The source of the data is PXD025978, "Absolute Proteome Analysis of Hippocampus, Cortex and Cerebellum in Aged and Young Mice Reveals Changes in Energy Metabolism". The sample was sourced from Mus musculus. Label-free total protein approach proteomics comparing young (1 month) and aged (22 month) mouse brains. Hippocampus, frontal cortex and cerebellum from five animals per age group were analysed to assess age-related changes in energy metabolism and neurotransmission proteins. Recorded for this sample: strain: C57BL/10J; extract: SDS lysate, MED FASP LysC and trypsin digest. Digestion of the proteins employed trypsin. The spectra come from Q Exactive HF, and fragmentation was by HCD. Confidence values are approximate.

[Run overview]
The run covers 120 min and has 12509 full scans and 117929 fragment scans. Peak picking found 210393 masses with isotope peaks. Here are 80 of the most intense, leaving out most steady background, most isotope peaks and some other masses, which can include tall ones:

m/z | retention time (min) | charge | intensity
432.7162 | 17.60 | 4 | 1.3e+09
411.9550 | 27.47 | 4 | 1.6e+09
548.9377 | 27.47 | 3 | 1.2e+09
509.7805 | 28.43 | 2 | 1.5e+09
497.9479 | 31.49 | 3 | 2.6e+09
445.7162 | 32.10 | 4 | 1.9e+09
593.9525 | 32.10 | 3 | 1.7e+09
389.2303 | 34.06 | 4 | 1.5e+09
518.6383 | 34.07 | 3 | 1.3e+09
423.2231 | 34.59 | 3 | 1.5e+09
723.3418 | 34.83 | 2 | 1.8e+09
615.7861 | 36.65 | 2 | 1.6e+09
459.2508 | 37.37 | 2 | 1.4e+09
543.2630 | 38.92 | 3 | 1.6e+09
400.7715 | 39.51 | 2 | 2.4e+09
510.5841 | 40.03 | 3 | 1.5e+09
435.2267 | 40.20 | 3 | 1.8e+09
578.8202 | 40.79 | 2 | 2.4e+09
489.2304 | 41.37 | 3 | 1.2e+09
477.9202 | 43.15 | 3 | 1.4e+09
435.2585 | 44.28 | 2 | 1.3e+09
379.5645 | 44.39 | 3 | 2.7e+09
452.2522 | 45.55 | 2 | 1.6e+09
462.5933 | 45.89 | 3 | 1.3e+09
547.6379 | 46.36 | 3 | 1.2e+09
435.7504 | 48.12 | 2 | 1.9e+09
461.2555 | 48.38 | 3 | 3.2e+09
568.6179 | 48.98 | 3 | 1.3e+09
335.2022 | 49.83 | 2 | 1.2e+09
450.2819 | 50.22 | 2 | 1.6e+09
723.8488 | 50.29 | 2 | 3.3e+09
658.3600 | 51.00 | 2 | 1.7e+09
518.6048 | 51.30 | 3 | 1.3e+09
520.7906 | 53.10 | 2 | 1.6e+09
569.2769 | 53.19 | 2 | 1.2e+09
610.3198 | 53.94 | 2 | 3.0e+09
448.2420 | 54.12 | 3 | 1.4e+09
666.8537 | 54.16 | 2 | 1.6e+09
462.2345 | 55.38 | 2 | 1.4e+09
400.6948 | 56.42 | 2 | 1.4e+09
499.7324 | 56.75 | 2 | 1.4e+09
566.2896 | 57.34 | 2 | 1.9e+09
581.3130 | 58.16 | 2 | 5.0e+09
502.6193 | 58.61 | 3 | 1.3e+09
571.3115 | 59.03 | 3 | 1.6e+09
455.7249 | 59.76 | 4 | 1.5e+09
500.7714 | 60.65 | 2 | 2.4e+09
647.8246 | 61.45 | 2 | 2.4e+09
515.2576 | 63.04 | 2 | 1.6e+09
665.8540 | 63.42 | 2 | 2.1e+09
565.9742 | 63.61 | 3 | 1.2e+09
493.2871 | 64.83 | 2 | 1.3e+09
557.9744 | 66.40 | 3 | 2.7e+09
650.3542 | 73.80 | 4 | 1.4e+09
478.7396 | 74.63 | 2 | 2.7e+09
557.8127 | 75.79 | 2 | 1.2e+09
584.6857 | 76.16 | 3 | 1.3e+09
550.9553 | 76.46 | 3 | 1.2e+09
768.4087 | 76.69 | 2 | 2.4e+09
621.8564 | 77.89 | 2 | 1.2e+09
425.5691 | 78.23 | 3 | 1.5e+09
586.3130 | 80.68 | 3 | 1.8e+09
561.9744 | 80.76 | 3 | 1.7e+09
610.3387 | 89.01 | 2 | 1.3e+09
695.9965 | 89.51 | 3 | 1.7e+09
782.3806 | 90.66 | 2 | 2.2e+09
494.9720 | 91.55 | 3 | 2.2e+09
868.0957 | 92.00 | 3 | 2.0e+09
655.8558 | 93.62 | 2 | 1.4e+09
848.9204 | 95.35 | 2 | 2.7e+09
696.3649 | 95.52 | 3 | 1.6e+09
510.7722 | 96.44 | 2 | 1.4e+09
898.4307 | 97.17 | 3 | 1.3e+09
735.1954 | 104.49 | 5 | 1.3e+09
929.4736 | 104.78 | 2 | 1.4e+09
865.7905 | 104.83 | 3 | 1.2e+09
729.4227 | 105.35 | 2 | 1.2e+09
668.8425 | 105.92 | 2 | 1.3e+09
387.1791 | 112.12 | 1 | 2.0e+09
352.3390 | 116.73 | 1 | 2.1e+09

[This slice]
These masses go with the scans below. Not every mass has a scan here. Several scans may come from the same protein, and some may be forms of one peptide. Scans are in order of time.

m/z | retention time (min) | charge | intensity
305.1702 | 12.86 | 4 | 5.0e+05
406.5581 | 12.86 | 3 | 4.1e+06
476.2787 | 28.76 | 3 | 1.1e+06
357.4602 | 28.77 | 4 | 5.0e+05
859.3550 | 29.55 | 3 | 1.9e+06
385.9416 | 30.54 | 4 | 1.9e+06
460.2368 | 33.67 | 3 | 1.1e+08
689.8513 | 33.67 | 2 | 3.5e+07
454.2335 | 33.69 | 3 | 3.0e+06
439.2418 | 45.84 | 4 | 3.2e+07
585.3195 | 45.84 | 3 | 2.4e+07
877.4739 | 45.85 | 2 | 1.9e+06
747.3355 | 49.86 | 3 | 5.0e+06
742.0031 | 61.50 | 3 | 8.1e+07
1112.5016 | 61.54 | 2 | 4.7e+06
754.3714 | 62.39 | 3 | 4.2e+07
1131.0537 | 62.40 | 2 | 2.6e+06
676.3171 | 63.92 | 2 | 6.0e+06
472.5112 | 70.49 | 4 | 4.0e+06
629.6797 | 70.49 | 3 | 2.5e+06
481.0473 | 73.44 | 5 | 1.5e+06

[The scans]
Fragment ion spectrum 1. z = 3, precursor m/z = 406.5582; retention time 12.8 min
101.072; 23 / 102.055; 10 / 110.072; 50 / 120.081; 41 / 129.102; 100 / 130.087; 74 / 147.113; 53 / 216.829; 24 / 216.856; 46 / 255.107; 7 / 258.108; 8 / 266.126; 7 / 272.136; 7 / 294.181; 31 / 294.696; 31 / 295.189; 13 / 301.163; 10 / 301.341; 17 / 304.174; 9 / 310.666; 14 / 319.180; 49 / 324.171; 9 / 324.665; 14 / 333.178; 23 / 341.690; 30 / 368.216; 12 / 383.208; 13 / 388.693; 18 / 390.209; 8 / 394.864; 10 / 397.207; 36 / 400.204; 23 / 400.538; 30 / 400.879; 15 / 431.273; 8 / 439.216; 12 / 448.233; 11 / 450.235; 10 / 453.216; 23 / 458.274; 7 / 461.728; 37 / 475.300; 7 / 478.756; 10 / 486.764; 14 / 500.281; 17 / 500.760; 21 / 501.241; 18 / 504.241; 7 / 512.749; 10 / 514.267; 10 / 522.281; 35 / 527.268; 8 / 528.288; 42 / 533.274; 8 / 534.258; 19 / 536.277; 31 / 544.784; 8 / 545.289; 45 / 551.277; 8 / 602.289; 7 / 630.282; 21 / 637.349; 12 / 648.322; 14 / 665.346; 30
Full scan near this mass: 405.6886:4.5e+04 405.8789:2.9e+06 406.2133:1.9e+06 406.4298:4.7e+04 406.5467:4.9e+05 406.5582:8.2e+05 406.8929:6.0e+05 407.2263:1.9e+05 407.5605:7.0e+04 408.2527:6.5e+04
Candidate sequences:
1. DRTQELRTAK, probability 99%
Protein: Syntaxin-1A (Stx1a, O35526)
Annotated peaks: 129.102 y1-H2O, 130.087 y1-NH3, 147.113 y1, 294.696 y5 2+, 536.277 b9 2+, 101.072 Q immonium, 500.760 b8 2+, 630.282 b5, 501.241 b4, 500.281 int. ELRT, 400.879 precursor-NH3 3+, 368.216 y9 3+, 102.055 E immonium, 450.235 b7 2+, 527.268 b9-H2O 2+, 272.136 b2, 602.289 a5, 255.107 b2-NH3, 475.300 y4, 458.274 y4-NH3

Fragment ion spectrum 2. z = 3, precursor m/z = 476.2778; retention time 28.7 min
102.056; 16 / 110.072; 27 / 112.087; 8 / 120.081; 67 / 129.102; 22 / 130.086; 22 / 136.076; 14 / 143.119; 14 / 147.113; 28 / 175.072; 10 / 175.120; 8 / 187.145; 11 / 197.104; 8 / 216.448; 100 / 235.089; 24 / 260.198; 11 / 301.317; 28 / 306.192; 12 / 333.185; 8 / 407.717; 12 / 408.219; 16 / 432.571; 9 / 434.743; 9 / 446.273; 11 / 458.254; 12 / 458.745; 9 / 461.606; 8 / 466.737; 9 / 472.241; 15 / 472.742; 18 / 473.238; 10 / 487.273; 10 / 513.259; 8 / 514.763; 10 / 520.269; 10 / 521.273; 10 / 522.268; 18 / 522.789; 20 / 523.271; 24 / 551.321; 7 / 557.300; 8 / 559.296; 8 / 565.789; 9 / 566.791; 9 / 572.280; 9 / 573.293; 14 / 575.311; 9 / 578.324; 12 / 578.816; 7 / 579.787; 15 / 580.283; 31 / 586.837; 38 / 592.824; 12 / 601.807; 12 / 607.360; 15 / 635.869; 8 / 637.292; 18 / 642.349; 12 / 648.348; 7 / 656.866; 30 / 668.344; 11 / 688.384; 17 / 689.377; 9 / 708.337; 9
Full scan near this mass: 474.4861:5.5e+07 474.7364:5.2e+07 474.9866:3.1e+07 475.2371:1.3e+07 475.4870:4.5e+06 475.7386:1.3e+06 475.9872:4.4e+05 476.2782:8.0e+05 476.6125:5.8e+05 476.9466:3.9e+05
Candidate sequences:
1. GRIQRQLEITGR, probability 90%
Protein: Syntaxin-1A (Stx1a, O35526) (or a close relative)
Annotated peaks: 102.056 E immonium, 607.360 y10 2+, 306.192 b5 2+, 446.273 y4, 575.311 y5, 197.104 b2-NH3, 112.087 R-NH3 immonium, 175.120 y1, 557.300 y5-H2O, 333.185 y3

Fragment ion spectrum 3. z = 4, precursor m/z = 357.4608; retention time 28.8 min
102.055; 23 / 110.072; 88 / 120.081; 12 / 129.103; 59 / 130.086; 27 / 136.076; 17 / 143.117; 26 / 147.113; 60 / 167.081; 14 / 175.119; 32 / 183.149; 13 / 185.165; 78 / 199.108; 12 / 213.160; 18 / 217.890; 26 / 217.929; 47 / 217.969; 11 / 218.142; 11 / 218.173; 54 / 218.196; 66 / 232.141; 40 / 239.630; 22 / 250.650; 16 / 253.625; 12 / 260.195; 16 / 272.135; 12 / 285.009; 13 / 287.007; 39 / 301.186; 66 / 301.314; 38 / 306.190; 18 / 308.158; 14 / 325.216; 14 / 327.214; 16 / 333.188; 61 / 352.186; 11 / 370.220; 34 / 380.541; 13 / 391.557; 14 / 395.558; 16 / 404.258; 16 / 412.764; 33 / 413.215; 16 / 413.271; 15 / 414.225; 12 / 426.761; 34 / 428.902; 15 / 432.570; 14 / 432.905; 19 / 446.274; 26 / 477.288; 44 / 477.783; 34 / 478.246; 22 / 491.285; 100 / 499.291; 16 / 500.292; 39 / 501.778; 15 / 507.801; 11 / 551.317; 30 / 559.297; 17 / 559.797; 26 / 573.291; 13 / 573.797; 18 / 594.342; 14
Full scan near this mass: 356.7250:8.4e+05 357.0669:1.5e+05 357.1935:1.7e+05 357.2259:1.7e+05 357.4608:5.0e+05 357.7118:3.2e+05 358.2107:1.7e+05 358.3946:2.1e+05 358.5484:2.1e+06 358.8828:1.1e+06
Same neutral mass as scan 2, at another charge and at about the same time. Shared peaks include that scan's b5 2+, y1, y3 and y4.
Candidate sequences:
1. GRIQRQLEITGR, probability 99%
Protein: Syntaxin-1A (Stx1a, O35526) (or a close relative)
Annotated peaks: 491.285 b8 2+, 333.188 y3, 232.141 y2, 477.783 y8-H2O 2+, 426.761 b7 2+, 370.220 b6 2+, 175.119 y1, 446.274 y4, 102.055 E immonium, 306.190 b5 2+, 327.214 b3, 594.342 b5-NH3

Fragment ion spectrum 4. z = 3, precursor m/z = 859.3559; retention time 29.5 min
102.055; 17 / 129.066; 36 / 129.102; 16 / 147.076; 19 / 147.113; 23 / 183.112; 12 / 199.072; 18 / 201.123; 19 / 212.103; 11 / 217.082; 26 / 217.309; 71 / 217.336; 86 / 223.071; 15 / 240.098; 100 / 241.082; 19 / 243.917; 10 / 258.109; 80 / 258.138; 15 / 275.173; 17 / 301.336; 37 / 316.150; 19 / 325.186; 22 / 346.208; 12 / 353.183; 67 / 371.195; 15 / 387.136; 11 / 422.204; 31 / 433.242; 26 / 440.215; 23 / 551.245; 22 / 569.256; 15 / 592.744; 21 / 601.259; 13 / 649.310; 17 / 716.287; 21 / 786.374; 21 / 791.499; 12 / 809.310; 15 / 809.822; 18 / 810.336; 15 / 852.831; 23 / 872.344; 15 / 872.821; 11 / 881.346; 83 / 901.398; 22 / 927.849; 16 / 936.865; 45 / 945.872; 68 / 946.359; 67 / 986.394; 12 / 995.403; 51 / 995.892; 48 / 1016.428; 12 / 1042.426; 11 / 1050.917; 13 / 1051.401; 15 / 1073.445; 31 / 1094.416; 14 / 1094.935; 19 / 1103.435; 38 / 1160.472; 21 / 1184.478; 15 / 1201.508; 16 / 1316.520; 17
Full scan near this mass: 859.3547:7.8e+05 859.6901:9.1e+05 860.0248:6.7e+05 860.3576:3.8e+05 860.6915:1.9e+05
Candidate sequences:
1. EQLSEVEGSGEDDQGDDHSESAQK, probability 99%
Protein: Ubiquitin carboxyl-terminal hydrolase 4 (Usp4, P35123)
Annotated peaks: 240.098 b2-H2O, 881.346 y17 2+, 258.109 b2, 945.872 y18 2+, 353.183 b3-H2O, 995.403 y19 2+, 936.865 y18-H2O 2+, 1103.435 y21 2+, 1073.445 y10, 433.242 y4, 217.082 int. SE, 852.831 y16 2+, 440.215 b4-H2O, 147.113 y1, 901.398 y8, 716.287 y13 2+, 786.374 y7, 592.744 y11-NH3 2+, 241.082 b2-NH3, 201.123 int. LS, 316.150 y6-H2O 2+, 1094.935 y21-NH3 2+, 199.072 int. SE-H2O, 275.173 y2, 102.055 a1, 649.310 y6, 1316.520 y12, 1201.508 y11, 129.102 y1-H2O, 1184.478 y11-NH3, 569.256 b5-H2O, 872.344 y17-H2O 2+, 371.195 b3, 1051.401 y20-NH3 2+, 809.310 y15 2+, 1094.416 y21-H2O 2+, 601.259 y11 2+, 1050.917 y20-H2O 2+, 346.208 y3, 986.394 y19-H2O 2+, 1016.428 y9, 183.112 int. LS-H2O, 872.821 y17-NH3 2+

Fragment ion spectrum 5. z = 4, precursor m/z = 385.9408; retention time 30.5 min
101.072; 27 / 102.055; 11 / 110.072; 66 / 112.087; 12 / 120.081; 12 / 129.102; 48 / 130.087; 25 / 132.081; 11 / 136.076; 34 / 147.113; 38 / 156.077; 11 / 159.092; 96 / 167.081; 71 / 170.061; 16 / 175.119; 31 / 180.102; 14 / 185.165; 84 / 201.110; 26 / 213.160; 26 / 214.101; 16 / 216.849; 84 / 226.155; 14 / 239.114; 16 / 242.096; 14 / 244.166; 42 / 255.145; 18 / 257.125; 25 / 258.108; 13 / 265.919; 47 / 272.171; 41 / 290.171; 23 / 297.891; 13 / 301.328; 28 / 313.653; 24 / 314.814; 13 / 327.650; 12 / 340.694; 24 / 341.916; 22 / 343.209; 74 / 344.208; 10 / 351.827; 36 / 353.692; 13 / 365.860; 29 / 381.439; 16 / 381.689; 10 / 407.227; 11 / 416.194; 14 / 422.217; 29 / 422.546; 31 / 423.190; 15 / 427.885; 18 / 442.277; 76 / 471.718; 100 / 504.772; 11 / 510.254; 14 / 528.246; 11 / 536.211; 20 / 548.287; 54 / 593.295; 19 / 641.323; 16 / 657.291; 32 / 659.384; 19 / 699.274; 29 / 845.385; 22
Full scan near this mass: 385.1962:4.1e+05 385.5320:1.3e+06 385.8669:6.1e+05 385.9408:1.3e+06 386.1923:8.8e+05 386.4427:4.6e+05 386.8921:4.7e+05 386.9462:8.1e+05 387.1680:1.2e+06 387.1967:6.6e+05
Candidate sequences:
1. QMWSGRDTHVAPR, probability 99%
Protein: Ubiquitin carboxyl-terminal hydrolase 4 (Usp4, P35123)
Annotated peaks: 159.092 W immonium, 442.277 y4, 343.209 y3, 110.072 H immonium, 548.287 y10 2+, 272.171 y2, 175.119 y1, 365.860 y10 3+, 101.072 a1, 340.694 y6 2+, 290.171 y5 2+, 255.145 y2-NH3, 427.885 y11 3+, 641.323 y11 2+, 381.439 precursor-H2O 4+, 242.096 b2-H2O, 112.087 R-NH3 immonium, 504.772 y9 2+, 381.689 precursor-NH3 4+

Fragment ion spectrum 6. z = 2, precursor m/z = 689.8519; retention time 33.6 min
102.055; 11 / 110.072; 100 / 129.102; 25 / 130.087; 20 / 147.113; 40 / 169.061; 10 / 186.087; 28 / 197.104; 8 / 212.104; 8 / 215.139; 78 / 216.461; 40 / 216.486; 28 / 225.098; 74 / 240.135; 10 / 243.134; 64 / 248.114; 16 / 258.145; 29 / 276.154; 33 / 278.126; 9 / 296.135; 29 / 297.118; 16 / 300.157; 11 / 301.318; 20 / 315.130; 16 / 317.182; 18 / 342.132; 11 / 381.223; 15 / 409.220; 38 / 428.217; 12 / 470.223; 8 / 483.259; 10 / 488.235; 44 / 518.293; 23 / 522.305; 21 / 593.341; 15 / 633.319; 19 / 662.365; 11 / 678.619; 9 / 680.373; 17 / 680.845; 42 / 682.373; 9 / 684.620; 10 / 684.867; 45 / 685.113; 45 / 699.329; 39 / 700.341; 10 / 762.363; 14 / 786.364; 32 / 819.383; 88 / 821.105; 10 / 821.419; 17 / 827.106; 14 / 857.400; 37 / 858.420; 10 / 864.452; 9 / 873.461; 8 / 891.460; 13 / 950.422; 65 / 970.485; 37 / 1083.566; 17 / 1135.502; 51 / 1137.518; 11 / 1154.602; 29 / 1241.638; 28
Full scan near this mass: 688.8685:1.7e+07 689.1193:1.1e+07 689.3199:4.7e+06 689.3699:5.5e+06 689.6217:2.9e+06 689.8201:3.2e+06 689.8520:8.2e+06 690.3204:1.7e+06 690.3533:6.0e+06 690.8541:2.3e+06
Candidate sequences:
1. HSAILASPNPDEK, probability 99%
Protein: Syntaxin-1A (Stx1a, O35526)
Annotated peaks: 110.072 H immonium, 225.098 b2, 488.235 y4, 680.845 precursor-H2O 2+, 147.113 y1, 699.329 y6, 409.220 b4, 857.400 y8, 970.485 y9, 276.154 y2, 786.364 y7, 296.135 b3, 1154.602 y11, 258.145 y2-H2O, 1241.638 y12, 129.102 y1-H2O, 522.305 b5, 130.087 y1-NH3, 680.373 b7, 1083.566 y10, 381.223 a4, 593.341 b6, 891.460 b9, 662.365 b7-H2O, 102.055 E immonium, 342.132 int. PDE, 278.126 b3-H2O, 873.461 b9-H2O, 470.223 y4-H2O, 197.104 a2, 212.104 int. PN
Another precursor seems to contribute: LEGQMGEDGNSIK (2+), giving 243.134 b2, 300.157 b3, 428.217 b4, 518.293 y5, 633.319 y6, 762.363 y7, 819.383 y8, 950.422 y9, 1135.502 y11

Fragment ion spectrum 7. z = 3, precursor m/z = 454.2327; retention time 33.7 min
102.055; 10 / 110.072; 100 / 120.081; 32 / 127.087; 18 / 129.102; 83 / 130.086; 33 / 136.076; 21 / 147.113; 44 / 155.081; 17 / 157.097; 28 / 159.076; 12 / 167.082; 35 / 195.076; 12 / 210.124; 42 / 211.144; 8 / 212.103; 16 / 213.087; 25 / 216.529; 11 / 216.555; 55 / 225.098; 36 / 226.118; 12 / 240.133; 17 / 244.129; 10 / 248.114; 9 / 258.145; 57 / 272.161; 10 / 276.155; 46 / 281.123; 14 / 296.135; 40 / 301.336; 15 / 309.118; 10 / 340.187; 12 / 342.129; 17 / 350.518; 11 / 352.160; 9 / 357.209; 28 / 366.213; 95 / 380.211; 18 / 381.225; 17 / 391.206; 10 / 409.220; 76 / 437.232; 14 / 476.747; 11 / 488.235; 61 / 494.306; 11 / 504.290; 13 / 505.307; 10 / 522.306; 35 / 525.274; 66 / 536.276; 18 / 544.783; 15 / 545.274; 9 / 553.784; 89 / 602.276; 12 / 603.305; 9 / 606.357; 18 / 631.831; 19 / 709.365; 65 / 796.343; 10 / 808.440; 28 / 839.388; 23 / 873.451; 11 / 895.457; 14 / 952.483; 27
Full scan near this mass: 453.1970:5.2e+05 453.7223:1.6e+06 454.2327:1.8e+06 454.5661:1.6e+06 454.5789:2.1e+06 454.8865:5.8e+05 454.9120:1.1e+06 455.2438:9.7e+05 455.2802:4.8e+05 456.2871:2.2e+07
Compared with scan 6, this peptide measures about 18.01 Da lighter. The peaks in common include that scan's b2, b3, b4, b5, y1, y2 and y4. Moved by the same mass: that scan's b9 to 873.451, y8 to 839.388.
Candidate sequences:
1. HSAILAS(-h2o)PNPDEK, probability 85%
2. anything else, probability 15%
Protein: Syntaxin-1A (Stx1a, O35526)
Annotated peaks: 110.072 H immonium, 129.102 y1-H2O, 409.220 b4, 488.235 y4, 258.145 y2-H2O, 276.155 y2, 147.113 y1, 296.135 b3, 225.098 b2, 522.306 b5, 130.086 y1-NH3, 839.388 y8, 380.211 b8 2+, 381.225 a4, 342.129 int. PDE, 437.232 b9 2+, 281.123 int. S(-h2o)PN, 504.290 b5-H2O, 602.276 y5, 873.451 b9, 494.306 a5, 102.055 E immonium, 272.161 int. SAI, 391.206 b4-H2O, 352.160 int. AS(-h2o)PN

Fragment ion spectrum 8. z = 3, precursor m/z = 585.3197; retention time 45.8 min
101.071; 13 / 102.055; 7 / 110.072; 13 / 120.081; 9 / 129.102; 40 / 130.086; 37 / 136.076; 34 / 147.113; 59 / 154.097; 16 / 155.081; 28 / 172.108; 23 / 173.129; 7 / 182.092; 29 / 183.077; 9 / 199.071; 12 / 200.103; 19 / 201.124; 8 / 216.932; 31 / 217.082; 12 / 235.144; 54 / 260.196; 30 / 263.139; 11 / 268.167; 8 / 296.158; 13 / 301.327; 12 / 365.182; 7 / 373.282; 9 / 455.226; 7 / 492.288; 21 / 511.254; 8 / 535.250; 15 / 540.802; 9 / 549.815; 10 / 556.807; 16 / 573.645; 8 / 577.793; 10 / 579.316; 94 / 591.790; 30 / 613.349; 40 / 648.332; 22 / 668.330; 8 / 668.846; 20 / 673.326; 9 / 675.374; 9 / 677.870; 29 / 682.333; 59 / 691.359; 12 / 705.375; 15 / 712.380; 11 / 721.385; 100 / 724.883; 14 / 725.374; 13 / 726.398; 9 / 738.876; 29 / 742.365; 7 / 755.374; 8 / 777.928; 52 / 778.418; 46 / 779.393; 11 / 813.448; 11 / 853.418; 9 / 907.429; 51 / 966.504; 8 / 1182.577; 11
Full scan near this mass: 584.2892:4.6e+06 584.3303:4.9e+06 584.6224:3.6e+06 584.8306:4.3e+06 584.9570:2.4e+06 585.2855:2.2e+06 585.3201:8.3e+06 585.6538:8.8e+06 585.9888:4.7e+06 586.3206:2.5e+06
Candidate sequences:
1. QALSEIETRHSEIIK, probability 99%
Protein: Syntaxin-1A (Stx1a, O35526)
Annotated peaks: 721.385 y12 2+, 579.316 precursor-H2O 3+, 147.113 y1, 682.333 b12-H2O 2+, 777.928 y13 2+, 613.349 y10 2+, 129.102 y1-H2O, 130.086 y1-NH3, 260.196 y2, 677.870 y11 2+, 738.876 b13-H2O 2+, 182.092 b2-H2O, 172.108 a2, 492.288 y8 2+, 200.103 b2, 556.807 y9 2+, 296.158 b3-NH3, 101.071 a1, 110.072 H immonium, 217.082 int. SE, 199.071 int. SE-H2O, 712.380 y12-H2O 2+, 813.448 y14 2+, 183.077 b2-NH3, 373.282 y3, 201.124 int. LS, 511.254 b5-H2O, 173.129 int. LS-CO, 102.055 E immonium

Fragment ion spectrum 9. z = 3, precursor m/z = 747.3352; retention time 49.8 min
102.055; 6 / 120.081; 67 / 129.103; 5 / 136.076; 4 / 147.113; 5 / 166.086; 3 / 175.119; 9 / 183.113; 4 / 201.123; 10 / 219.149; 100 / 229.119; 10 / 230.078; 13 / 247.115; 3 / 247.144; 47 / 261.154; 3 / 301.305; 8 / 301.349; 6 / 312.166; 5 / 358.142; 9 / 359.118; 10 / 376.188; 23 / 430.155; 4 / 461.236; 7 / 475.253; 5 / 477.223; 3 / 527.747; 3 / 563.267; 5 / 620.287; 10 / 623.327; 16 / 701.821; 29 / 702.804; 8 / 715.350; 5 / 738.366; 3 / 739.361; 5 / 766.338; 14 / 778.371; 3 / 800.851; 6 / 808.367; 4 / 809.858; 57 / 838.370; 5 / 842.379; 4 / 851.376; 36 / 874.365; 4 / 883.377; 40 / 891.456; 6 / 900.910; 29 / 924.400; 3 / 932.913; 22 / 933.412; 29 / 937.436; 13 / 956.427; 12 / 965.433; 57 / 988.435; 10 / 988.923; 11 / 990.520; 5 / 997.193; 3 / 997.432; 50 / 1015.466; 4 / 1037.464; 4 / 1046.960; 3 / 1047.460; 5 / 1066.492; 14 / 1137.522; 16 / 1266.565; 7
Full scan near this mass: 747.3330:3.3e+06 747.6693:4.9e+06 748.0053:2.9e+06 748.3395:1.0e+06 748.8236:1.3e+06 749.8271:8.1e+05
Candidate sequences:
1. FVEVM(ox)SEYNATQSDYRER, probability 99%
Protein: Syntaxin-1A (Stx1a, O35526)
Annotated peaks: 219.149 a2, 120.081 F immonium, 965.433 y16-CH4SO 2+, 809.858 y13 2+, 997.432 y16 2+, 247.144 b2, 883.377 y14 2+, 851.376 y14-CH4SO 2+, 933.412 y15 2+ M+1, 900.910 y15-CH4SO 2+, 701.821 y11 2+, 376.188 b3, 932.913 y15 2+, 623.327 y4, 766.338 y12 2+, 937.436 b8-CH4SO, 988.923 y16-NH3 2+, 201.123 int. VE-CO, 229.119 int. VE, 620.287 y10 2+, 988.435 y16-H2O 2+, 175.119 y1, 800.851 y13-H2O 2+, 102.055 E immonium, 563.267 y9 2+, 312.166 y4 2+, 838.370 b7, 1047.460 y17 2+ M+1, 475.253 b4, 874.365 y14-H2O 2+, 136.076 Y immonium, 808.367 y6-NH3, 1037.464 y8-NH3, 527.747 y8 2+, 924.400 y15-NH3 2+, 1046.960 y17 2+, 738.366 y5, 477.223 y7 2+

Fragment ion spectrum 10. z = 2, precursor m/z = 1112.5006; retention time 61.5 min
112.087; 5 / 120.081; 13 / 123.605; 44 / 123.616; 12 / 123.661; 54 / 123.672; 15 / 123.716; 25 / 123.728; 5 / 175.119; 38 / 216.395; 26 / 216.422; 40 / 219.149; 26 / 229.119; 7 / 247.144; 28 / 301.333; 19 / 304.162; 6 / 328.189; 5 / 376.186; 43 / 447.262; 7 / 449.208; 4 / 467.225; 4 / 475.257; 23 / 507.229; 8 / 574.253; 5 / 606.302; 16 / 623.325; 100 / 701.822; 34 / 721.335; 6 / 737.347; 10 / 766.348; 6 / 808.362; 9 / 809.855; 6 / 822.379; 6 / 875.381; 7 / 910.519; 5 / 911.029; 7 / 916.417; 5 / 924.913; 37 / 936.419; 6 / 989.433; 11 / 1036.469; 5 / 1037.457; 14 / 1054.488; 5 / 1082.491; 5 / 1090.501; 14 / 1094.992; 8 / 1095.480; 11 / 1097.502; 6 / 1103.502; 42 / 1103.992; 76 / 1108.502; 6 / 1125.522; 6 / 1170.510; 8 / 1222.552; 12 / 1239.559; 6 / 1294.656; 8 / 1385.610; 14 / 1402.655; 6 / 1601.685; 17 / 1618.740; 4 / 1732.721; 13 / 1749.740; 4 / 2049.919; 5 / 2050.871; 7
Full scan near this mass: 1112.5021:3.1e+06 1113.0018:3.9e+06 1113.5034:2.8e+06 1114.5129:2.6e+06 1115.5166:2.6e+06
Against scan 9, the neutral mass is about 16.00 Da lighter. Recurring here: scan 9's b2, b3, b4, y1, y4, y11 2+, y12 2+ and y13 2+. Moved by the same mass, divided by the ion's charge: scan 9's b7 to 822.379, y14 2+ to 875.381, y15 2+ to 924.913, y16 2+ to 989.433.
Candidate sequences:
1. FVEVMSEYNATQSDYRER, probability 99%
Protein: Syntaxin-1A (Stx1a, O35526)
Annotated peaks: 623.325 y4, 1103.992 precursor-NH3 2+, 376.186 b3, 1103.502 precursor-H2O 2+, 175.119 y1, 924.913 y15 2+, 701.822 y11 2+, 247.144 b2, 219.149 a2, 475.257 b4, 1601.685 b14, 606.302 b5, 1385.610 y11-NH3, 1037.457 y8-NH3, 120.081 F immonium, 1732.721 y14-NH3, 1222.552 y10-NH3, 989.433 y16 2+, 808.362 y6-NH3, 1170.510 b10, 447.262 a4, 229.119 int. VE, 875.381 y14 2+, 766.348 y12 2+, 1402.655 y11, 1239.559 y10, 822.379 b7, 721.335 y5-NH3, 809.855 y13 2+, 936.419 y7-NH3, 1108.502 y9-NH3, 1125.522 y9, 304.162 y2, 2049.919 b17, 1054.488 y8, 112.087 R-NH3 immonium, 1036.469 y8-H2O, 916.417 y15-NH3 2+, 328.189 int. VEV, 1618.740 y13, 1749.740 y14

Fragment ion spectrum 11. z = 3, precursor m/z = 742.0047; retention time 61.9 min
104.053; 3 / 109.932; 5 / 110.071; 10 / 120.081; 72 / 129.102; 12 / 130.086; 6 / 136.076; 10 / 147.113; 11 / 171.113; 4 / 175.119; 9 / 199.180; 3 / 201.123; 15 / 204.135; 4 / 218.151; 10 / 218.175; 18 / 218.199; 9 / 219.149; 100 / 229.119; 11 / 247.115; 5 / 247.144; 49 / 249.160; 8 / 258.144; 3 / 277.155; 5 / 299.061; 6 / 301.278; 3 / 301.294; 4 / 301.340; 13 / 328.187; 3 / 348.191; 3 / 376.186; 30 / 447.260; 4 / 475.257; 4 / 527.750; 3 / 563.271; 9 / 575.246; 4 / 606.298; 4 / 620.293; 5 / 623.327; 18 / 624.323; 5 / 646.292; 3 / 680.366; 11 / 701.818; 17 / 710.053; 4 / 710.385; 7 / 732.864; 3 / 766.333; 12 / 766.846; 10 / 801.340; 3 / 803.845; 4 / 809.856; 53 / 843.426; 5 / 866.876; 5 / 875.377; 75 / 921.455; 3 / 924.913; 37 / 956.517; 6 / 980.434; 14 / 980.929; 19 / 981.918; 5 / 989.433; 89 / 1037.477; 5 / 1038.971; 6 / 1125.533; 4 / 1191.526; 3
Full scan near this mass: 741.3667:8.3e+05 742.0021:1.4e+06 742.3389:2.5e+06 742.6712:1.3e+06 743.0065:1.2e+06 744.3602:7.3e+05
The same neutral mass as scan 10, at another charge and at about the same time. Recurring here: scan 10's y4, y9, y11 2+, y12 2+, y13 2+, y14 2+, y15 2+ and y16 2+.
Candidate sequences:
1. FVEVMSEYNATQSDYRER, probability 99%
Protein: Syntaxin-1A (Stx1a, O35526)
Annotated peaks: 219.149 a2, 989.433 y16 2+, 875.377 y14 2+, 120.081 F immonium, 809.856 y13 2+, 247.144 b2, 924.913 y15 2+, 376.186 b3, 980.929 y16-NH3 2+, 623.327 y4, 701.818 y11 2+, 201.123 int. VE-CO, 980.434 y16-H2O 2+, 766.333 y12 2+, 229.119 int. VE, 136.076 Y immonium, 563.271 y9 2+, 175.119 y1, 1038.971 y17 2+, 620.293 y10 2+, 1037.477 y8-NH3, 866.876 y14-NH3 2+, 1125.533 y9, 447.260 a4, 475.257 b4, 606.298 b5, 328.187 int. VEV, 104.053 M immonium, 527.750 y8 2+, 348.191 a3, 801.340 y13-NH3 2+

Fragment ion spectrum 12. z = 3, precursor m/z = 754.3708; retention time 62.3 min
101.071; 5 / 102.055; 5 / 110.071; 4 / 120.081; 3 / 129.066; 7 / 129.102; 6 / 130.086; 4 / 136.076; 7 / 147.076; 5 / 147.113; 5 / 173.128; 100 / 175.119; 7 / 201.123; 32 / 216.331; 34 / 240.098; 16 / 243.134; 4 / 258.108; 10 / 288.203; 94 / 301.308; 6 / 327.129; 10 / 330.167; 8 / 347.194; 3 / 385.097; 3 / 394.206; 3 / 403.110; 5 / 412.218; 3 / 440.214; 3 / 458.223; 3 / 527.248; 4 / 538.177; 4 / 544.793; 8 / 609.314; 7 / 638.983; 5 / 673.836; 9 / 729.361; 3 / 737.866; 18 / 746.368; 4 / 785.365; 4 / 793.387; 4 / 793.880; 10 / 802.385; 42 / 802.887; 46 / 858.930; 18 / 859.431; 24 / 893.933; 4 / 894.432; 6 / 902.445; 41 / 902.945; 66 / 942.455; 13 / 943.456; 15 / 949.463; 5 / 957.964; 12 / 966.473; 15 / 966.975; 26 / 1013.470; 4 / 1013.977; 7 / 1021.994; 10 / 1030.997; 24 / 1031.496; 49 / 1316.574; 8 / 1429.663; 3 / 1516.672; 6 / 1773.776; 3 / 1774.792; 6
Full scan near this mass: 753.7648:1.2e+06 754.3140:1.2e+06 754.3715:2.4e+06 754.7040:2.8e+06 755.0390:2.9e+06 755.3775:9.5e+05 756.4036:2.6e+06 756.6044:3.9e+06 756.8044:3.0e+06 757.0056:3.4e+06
Candidate sequences:
1. SIEQSIEQEEGLNRSSADLR, probability 99%
Protein: Syntaxin-1A (Stx1a, O35526)
Annotated peaks: 173.128 a2, 288.203 y2, 902.945 y16 2+ M+1, 1031.496 y18 2+ M+1, 802.887 y14 2+ M+1, 802.385 y14 2+, 902.445 y16 2+, 201.123 b2, 966.975 y17 2+ M+1, 859.431 y15 2+ M+1, 1030.997 y18 2+, 858.930 y15 2+, 737.866 y13 2+, 240.098 int. EQ-H2O, 966.473 y17 2+, 957.964 y17-NH3 2+, 1021.994 y18-H2O 2+, 258.108 int. EQ, 793.880 y14-NH3 2+, 673.836 y12 2+, 544.793 y10 2+, 330.167 b3, 609.314 y11 2+, 175.119 y1, 894.432 y16-NH3 2+ M+1, 102.055 E immonium, 101.071 Q immonium, 893.933 y16-NH3 2+, 793.387 y14-H2O 2+, 527.248 b5-H2O, 243.134 int. IE, 458.223 b4, 394.206 y7-NH3 2+, 440.214 b4-H2O

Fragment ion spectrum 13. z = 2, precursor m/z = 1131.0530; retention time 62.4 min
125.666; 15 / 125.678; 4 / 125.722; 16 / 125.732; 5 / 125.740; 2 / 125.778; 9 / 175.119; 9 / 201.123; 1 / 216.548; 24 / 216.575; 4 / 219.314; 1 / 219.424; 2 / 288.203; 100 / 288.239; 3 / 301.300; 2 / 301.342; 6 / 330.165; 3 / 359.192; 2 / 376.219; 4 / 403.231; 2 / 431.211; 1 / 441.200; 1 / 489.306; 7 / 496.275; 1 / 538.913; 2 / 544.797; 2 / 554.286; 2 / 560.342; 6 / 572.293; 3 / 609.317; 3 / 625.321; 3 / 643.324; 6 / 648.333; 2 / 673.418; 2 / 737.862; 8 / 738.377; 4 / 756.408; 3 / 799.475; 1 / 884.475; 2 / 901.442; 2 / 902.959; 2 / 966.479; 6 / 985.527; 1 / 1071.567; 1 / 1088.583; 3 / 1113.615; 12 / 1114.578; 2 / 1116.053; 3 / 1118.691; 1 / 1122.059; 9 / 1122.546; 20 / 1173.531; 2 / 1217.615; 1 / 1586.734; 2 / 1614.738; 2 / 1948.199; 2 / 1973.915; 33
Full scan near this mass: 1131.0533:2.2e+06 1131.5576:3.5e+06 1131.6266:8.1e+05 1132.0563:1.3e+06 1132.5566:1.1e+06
Same neutral mass as scan 12, at another charge and at about the same time. Recurring here: scan 12's b2, b3, y1, y2, y10 2+, y11 2+, y13 2+ and y17 2+.
Candidate sequences:
1. SIEQSIEQEEGLNRSSADLR, probability 90%
Protein: Syntaxin-1A (Stx1a, O35526)
Annotated peaks: 288.203 y2, 1973.915 b18, 1122.546 precursor-NH3 2+, 1122.059 precursor-H2O 2+, 175.119 y1, 737.862 y13 2+, 966.479 y17 2+, 1088.583 y10, 330.165 b3, 609.317 y11 2+, 648.333 y6, 1586.734 y14-NH3, 901.442 y8-NH3, 544.797 y10 2+, 403.231 y3, 1173.531 b10, 1217.615 y11, 1071.567 y10-NH3, 201.123 b2, 441.200 b4-NH3

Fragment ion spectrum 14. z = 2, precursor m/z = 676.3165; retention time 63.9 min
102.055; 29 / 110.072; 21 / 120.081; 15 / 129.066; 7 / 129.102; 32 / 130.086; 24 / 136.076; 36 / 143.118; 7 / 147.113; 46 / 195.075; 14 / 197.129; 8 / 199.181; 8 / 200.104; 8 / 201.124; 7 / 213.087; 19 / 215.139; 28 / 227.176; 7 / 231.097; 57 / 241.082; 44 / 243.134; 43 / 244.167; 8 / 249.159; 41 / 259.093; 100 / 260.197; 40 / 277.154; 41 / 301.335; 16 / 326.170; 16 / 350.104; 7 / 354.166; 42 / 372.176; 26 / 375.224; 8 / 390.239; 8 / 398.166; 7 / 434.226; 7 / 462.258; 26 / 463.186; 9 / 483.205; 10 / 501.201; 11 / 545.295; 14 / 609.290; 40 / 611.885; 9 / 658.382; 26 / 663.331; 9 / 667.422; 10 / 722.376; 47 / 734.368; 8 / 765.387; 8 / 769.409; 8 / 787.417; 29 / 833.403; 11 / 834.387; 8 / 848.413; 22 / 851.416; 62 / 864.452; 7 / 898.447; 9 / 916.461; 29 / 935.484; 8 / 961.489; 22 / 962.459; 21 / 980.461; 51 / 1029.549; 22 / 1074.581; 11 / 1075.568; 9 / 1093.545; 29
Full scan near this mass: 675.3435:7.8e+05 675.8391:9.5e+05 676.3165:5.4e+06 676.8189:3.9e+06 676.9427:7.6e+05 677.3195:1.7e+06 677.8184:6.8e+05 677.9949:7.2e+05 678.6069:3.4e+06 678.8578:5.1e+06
Candidate sequences:
1. EELEELM(ox)SDIK, probability 99%
Protein: Syntaxin-1A (Stx1a, O35526)
Annotated peaks: 259.093 b2, 851.416 y7, 231.097 a2, 980.461 y8, 722.376 y6, 147.113 y1, 241.082 b2-H2O, 243.134 int. EL, 354.166 b3-H2O, 260.197 y2, 609.290 y5, 129.102 y1-H2O, 102.055 a1, 787.417 y7-CH4SO, 916.461 y8-CH4SO, 1093.545 y9, 215.139 int. EL-CO, 372.176 b3, 462.258 y4, 658.382 y6-CH4SO, 130.086 y1-NH3, 1029.549 y9-CH4SO, 962.459 y8-H2O, 545.295 y5-CH4SO, 833.403 y7-H2O, 483.205 b4-H2O, 463.186 int. LM(ox)SD, 375.224 y3, 834.387 y7-NH3, 350.104 int. M(ox)SD
Another precursor seems to contribute: YLILNATQAESK (2+), giving 277.154 b2, 390.239 b3, 434.226 y4, 663.331 y6, 734.368 y7, 848.413 y8, 961.489 y9, 1074.581 y10

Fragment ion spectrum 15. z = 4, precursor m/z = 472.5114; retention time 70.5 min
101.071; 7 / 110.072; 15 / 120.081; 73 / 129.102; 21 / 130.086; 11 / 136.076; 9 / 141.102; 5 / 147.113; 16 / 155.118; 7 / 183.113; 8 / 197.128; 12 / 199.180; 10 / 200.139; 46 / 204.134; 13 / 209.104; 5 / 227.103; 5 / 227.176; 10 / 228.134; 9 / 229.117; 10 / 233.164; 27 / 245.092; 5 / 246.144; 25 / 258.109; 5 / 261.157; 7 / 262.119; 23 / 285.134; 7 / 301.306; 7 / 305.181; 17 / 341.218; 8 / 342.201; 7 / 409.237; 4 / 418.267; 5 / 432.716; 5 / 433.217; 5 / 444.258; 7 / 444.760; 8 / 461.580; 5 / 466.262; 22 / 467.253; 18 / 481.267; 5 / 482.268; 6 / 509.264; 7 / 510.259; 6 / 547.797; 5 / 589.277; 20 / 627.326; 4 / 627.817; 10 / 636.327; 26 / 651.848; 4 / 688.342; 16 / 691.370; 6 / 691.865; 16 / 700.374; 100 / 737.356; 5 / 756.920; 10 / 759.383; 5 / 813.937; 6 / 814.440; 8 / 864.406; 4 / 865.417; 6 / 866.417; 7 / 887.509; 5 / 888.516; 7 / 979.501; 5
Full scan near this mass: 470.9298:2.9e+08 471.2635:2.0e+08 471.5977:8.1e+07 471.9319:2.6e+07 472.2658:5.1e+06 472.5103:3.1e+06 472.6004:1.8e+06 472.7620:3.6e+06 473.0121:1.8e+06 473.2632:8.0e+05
Candidate sequences:
1. LFNIPAERETRLWNK, probability 99%
Protein: Ubiquitin carboxyl-terminal hydrolase 4 (Usp4, P35123)
Annotated peaks: 700.374 y11 2+, 120.081 F immonium, 233.164 a2, 129.102 y1-H2O, 467.253 y11 3+, 691.865 y11-NH3 2+, 147.113 y1, 130.086 y1-NH3, 756.920 y12 2+, 814.440 b13 2+ M+1, 261.157 b2, 691.370 y11-H2O 2+, 813.937 b13 2+, 651.848 y10 2+, 409.237 y6 2+

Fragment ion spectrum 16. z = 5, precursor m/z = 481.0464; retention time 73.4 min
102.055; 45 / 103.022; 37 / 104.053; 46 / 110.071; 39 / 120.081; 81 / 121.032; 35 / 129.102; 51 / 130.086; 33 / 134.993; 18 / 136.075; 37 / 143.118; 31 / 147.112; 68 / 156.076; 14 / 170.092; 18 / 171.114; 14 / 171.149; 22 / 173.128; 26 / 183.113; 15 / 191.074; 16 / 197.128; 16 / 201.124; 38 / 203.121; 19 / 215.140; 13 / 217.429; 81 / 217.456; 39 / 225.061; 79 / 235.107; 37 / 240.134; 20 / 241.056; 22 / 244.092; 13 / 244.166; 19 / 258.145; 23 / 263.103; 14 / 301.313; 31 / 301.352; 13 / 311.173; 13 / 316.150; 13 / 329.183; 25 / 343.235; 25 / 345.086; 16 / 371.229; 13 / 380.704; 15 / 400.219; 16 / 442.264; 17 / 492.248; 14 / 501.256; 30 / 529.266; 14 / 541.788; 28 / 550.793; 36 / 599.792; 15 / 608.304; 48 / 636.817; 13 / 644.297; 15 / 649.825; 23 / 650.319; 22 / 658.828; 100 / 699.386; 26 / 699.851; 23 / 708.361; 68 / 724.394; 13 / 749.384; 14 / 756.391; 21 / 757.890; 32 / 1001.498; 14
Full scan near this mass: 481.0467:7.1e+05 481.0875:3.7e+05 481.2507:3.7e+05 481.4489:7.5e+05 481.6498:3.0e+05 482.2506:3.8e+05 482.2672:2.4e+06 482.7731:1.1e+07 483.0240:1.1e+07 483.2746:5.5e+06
Candidate sequences:
1. LSGIAAENMVVTDVYNHRFHK, probability 99%
Protein: Ubiquitin carboxyl-terminal hydrolase 4 (Usp4, P35123)
Annotated peaks: 658.828 y10 2+, 120.081 F immonium, 147.112 y1, 708.361 y11 2+, 129.102 y1-H2O, 608.304 y9 2+, 104.053 M immonium, 102.055 E immonium, 110.071 H immonium, 201.124 b2, 136.075 Y immonium, 550.793 y8 2+, 130.086 y1-NH3, 757.890 y12 2+, 143.118 int. GI-CO, 501.256 y7 2+, 173.128 a2, 343.235 a4, 329.183 int. SGIA, 699.851 y11-NH3 2+, 258.145 b3, 649.825 y10-H2O 2+, 650.319 y10-NH3 2+, 756.391 b8, 240.134 b3-H2O, 442.264 b5, 183.113 b2-H2O, 599.792 y9-NH3 2+, 1001.498 y7, 171.114 int. GI, 749.384 y12-NH3 2+, 244.092 int. EN, 724.394 y5, 316.150 int. VTD, 371.229 b4

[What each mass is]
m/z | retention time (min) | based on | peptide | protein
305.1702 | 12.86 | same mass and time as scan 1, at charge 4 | DRTQELRTAK | Stx1a
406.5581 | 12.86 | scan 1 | DRTQELRTAK | Stx1a
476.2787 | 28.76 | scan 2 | GRIQRQLEITGR | Stx1a (or a close relative)
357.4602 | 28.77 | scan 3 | GRIQRQLEITGR | Stx1a (or a close relative)
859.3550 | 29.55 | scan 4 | EQLSEVEGSGEDDQGDDHSESAQK | Usp4
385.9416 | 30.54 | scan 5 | QMWSGRDTHVAPR | Usp4
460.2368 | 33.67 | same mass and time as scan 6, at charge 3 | HSAILASPNPDEK | Stx1a
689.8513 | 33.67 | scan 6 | HSAILASPNPDEK | Stx1a
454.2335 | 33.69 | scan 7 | HSAILAS(-h2o)PNPDEK | Stx1a
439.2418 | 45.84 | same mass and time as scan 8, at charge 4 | QALSEIETRHSEIIK | Stx1a
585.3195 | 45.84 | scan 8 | QALSEIETRHSEIIK | Stx1a
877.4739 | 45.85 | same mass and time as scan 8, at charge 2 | QALSEIETRHSEIIK | Stx1a
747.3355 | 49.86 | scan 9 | FVEVM(ox)SEYNATQSDYRER | Stx1a
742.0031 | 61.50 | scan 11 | FVEVMSEYNATQSDYRER | Stx1a
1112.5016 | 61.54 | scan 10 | FVEVMSEYNATQSDYRER | Stx1a
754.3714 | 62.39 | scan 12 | SIEQSIEQEEGLNRSSADLR | Stx1a
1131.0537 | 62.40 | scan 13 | SIEQSIEQEEGLNRSSADLR | Stx1a
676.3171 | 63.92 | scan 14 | EELEELM(ox)SDIK | Stx1a
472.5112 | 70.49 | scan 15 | LFNIPAERETRLWNK | Usp4
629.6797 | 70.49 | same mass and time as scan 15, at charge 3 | LFNIPAERETRLWNK | Usp4
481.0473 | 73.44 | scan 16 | LSGIAAENMVVTDVYNHRFHK | Usp4

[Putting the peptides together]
- Scans 1, 2, 3, 6, 7, 8, 9, 10, 11, 12, 13 and 14: 7 peptides of Syntaxin-1A (Stx1a, O35526). These scans cover residues 3-12, 58-70, 73-83, 95-114, 127-144, 147-158 and 190-204 of its 288 residues. 1 of the peptides could also come from a close relative.
- Scans 4, 5, 15 and 16: 4 peptides of Ubiquitin carboxyl-terminal hydrolase 4 (Usp4, P35123). These scans cover residues 172-186, 361-373, 525-545 and 672-695 of its 962 residues.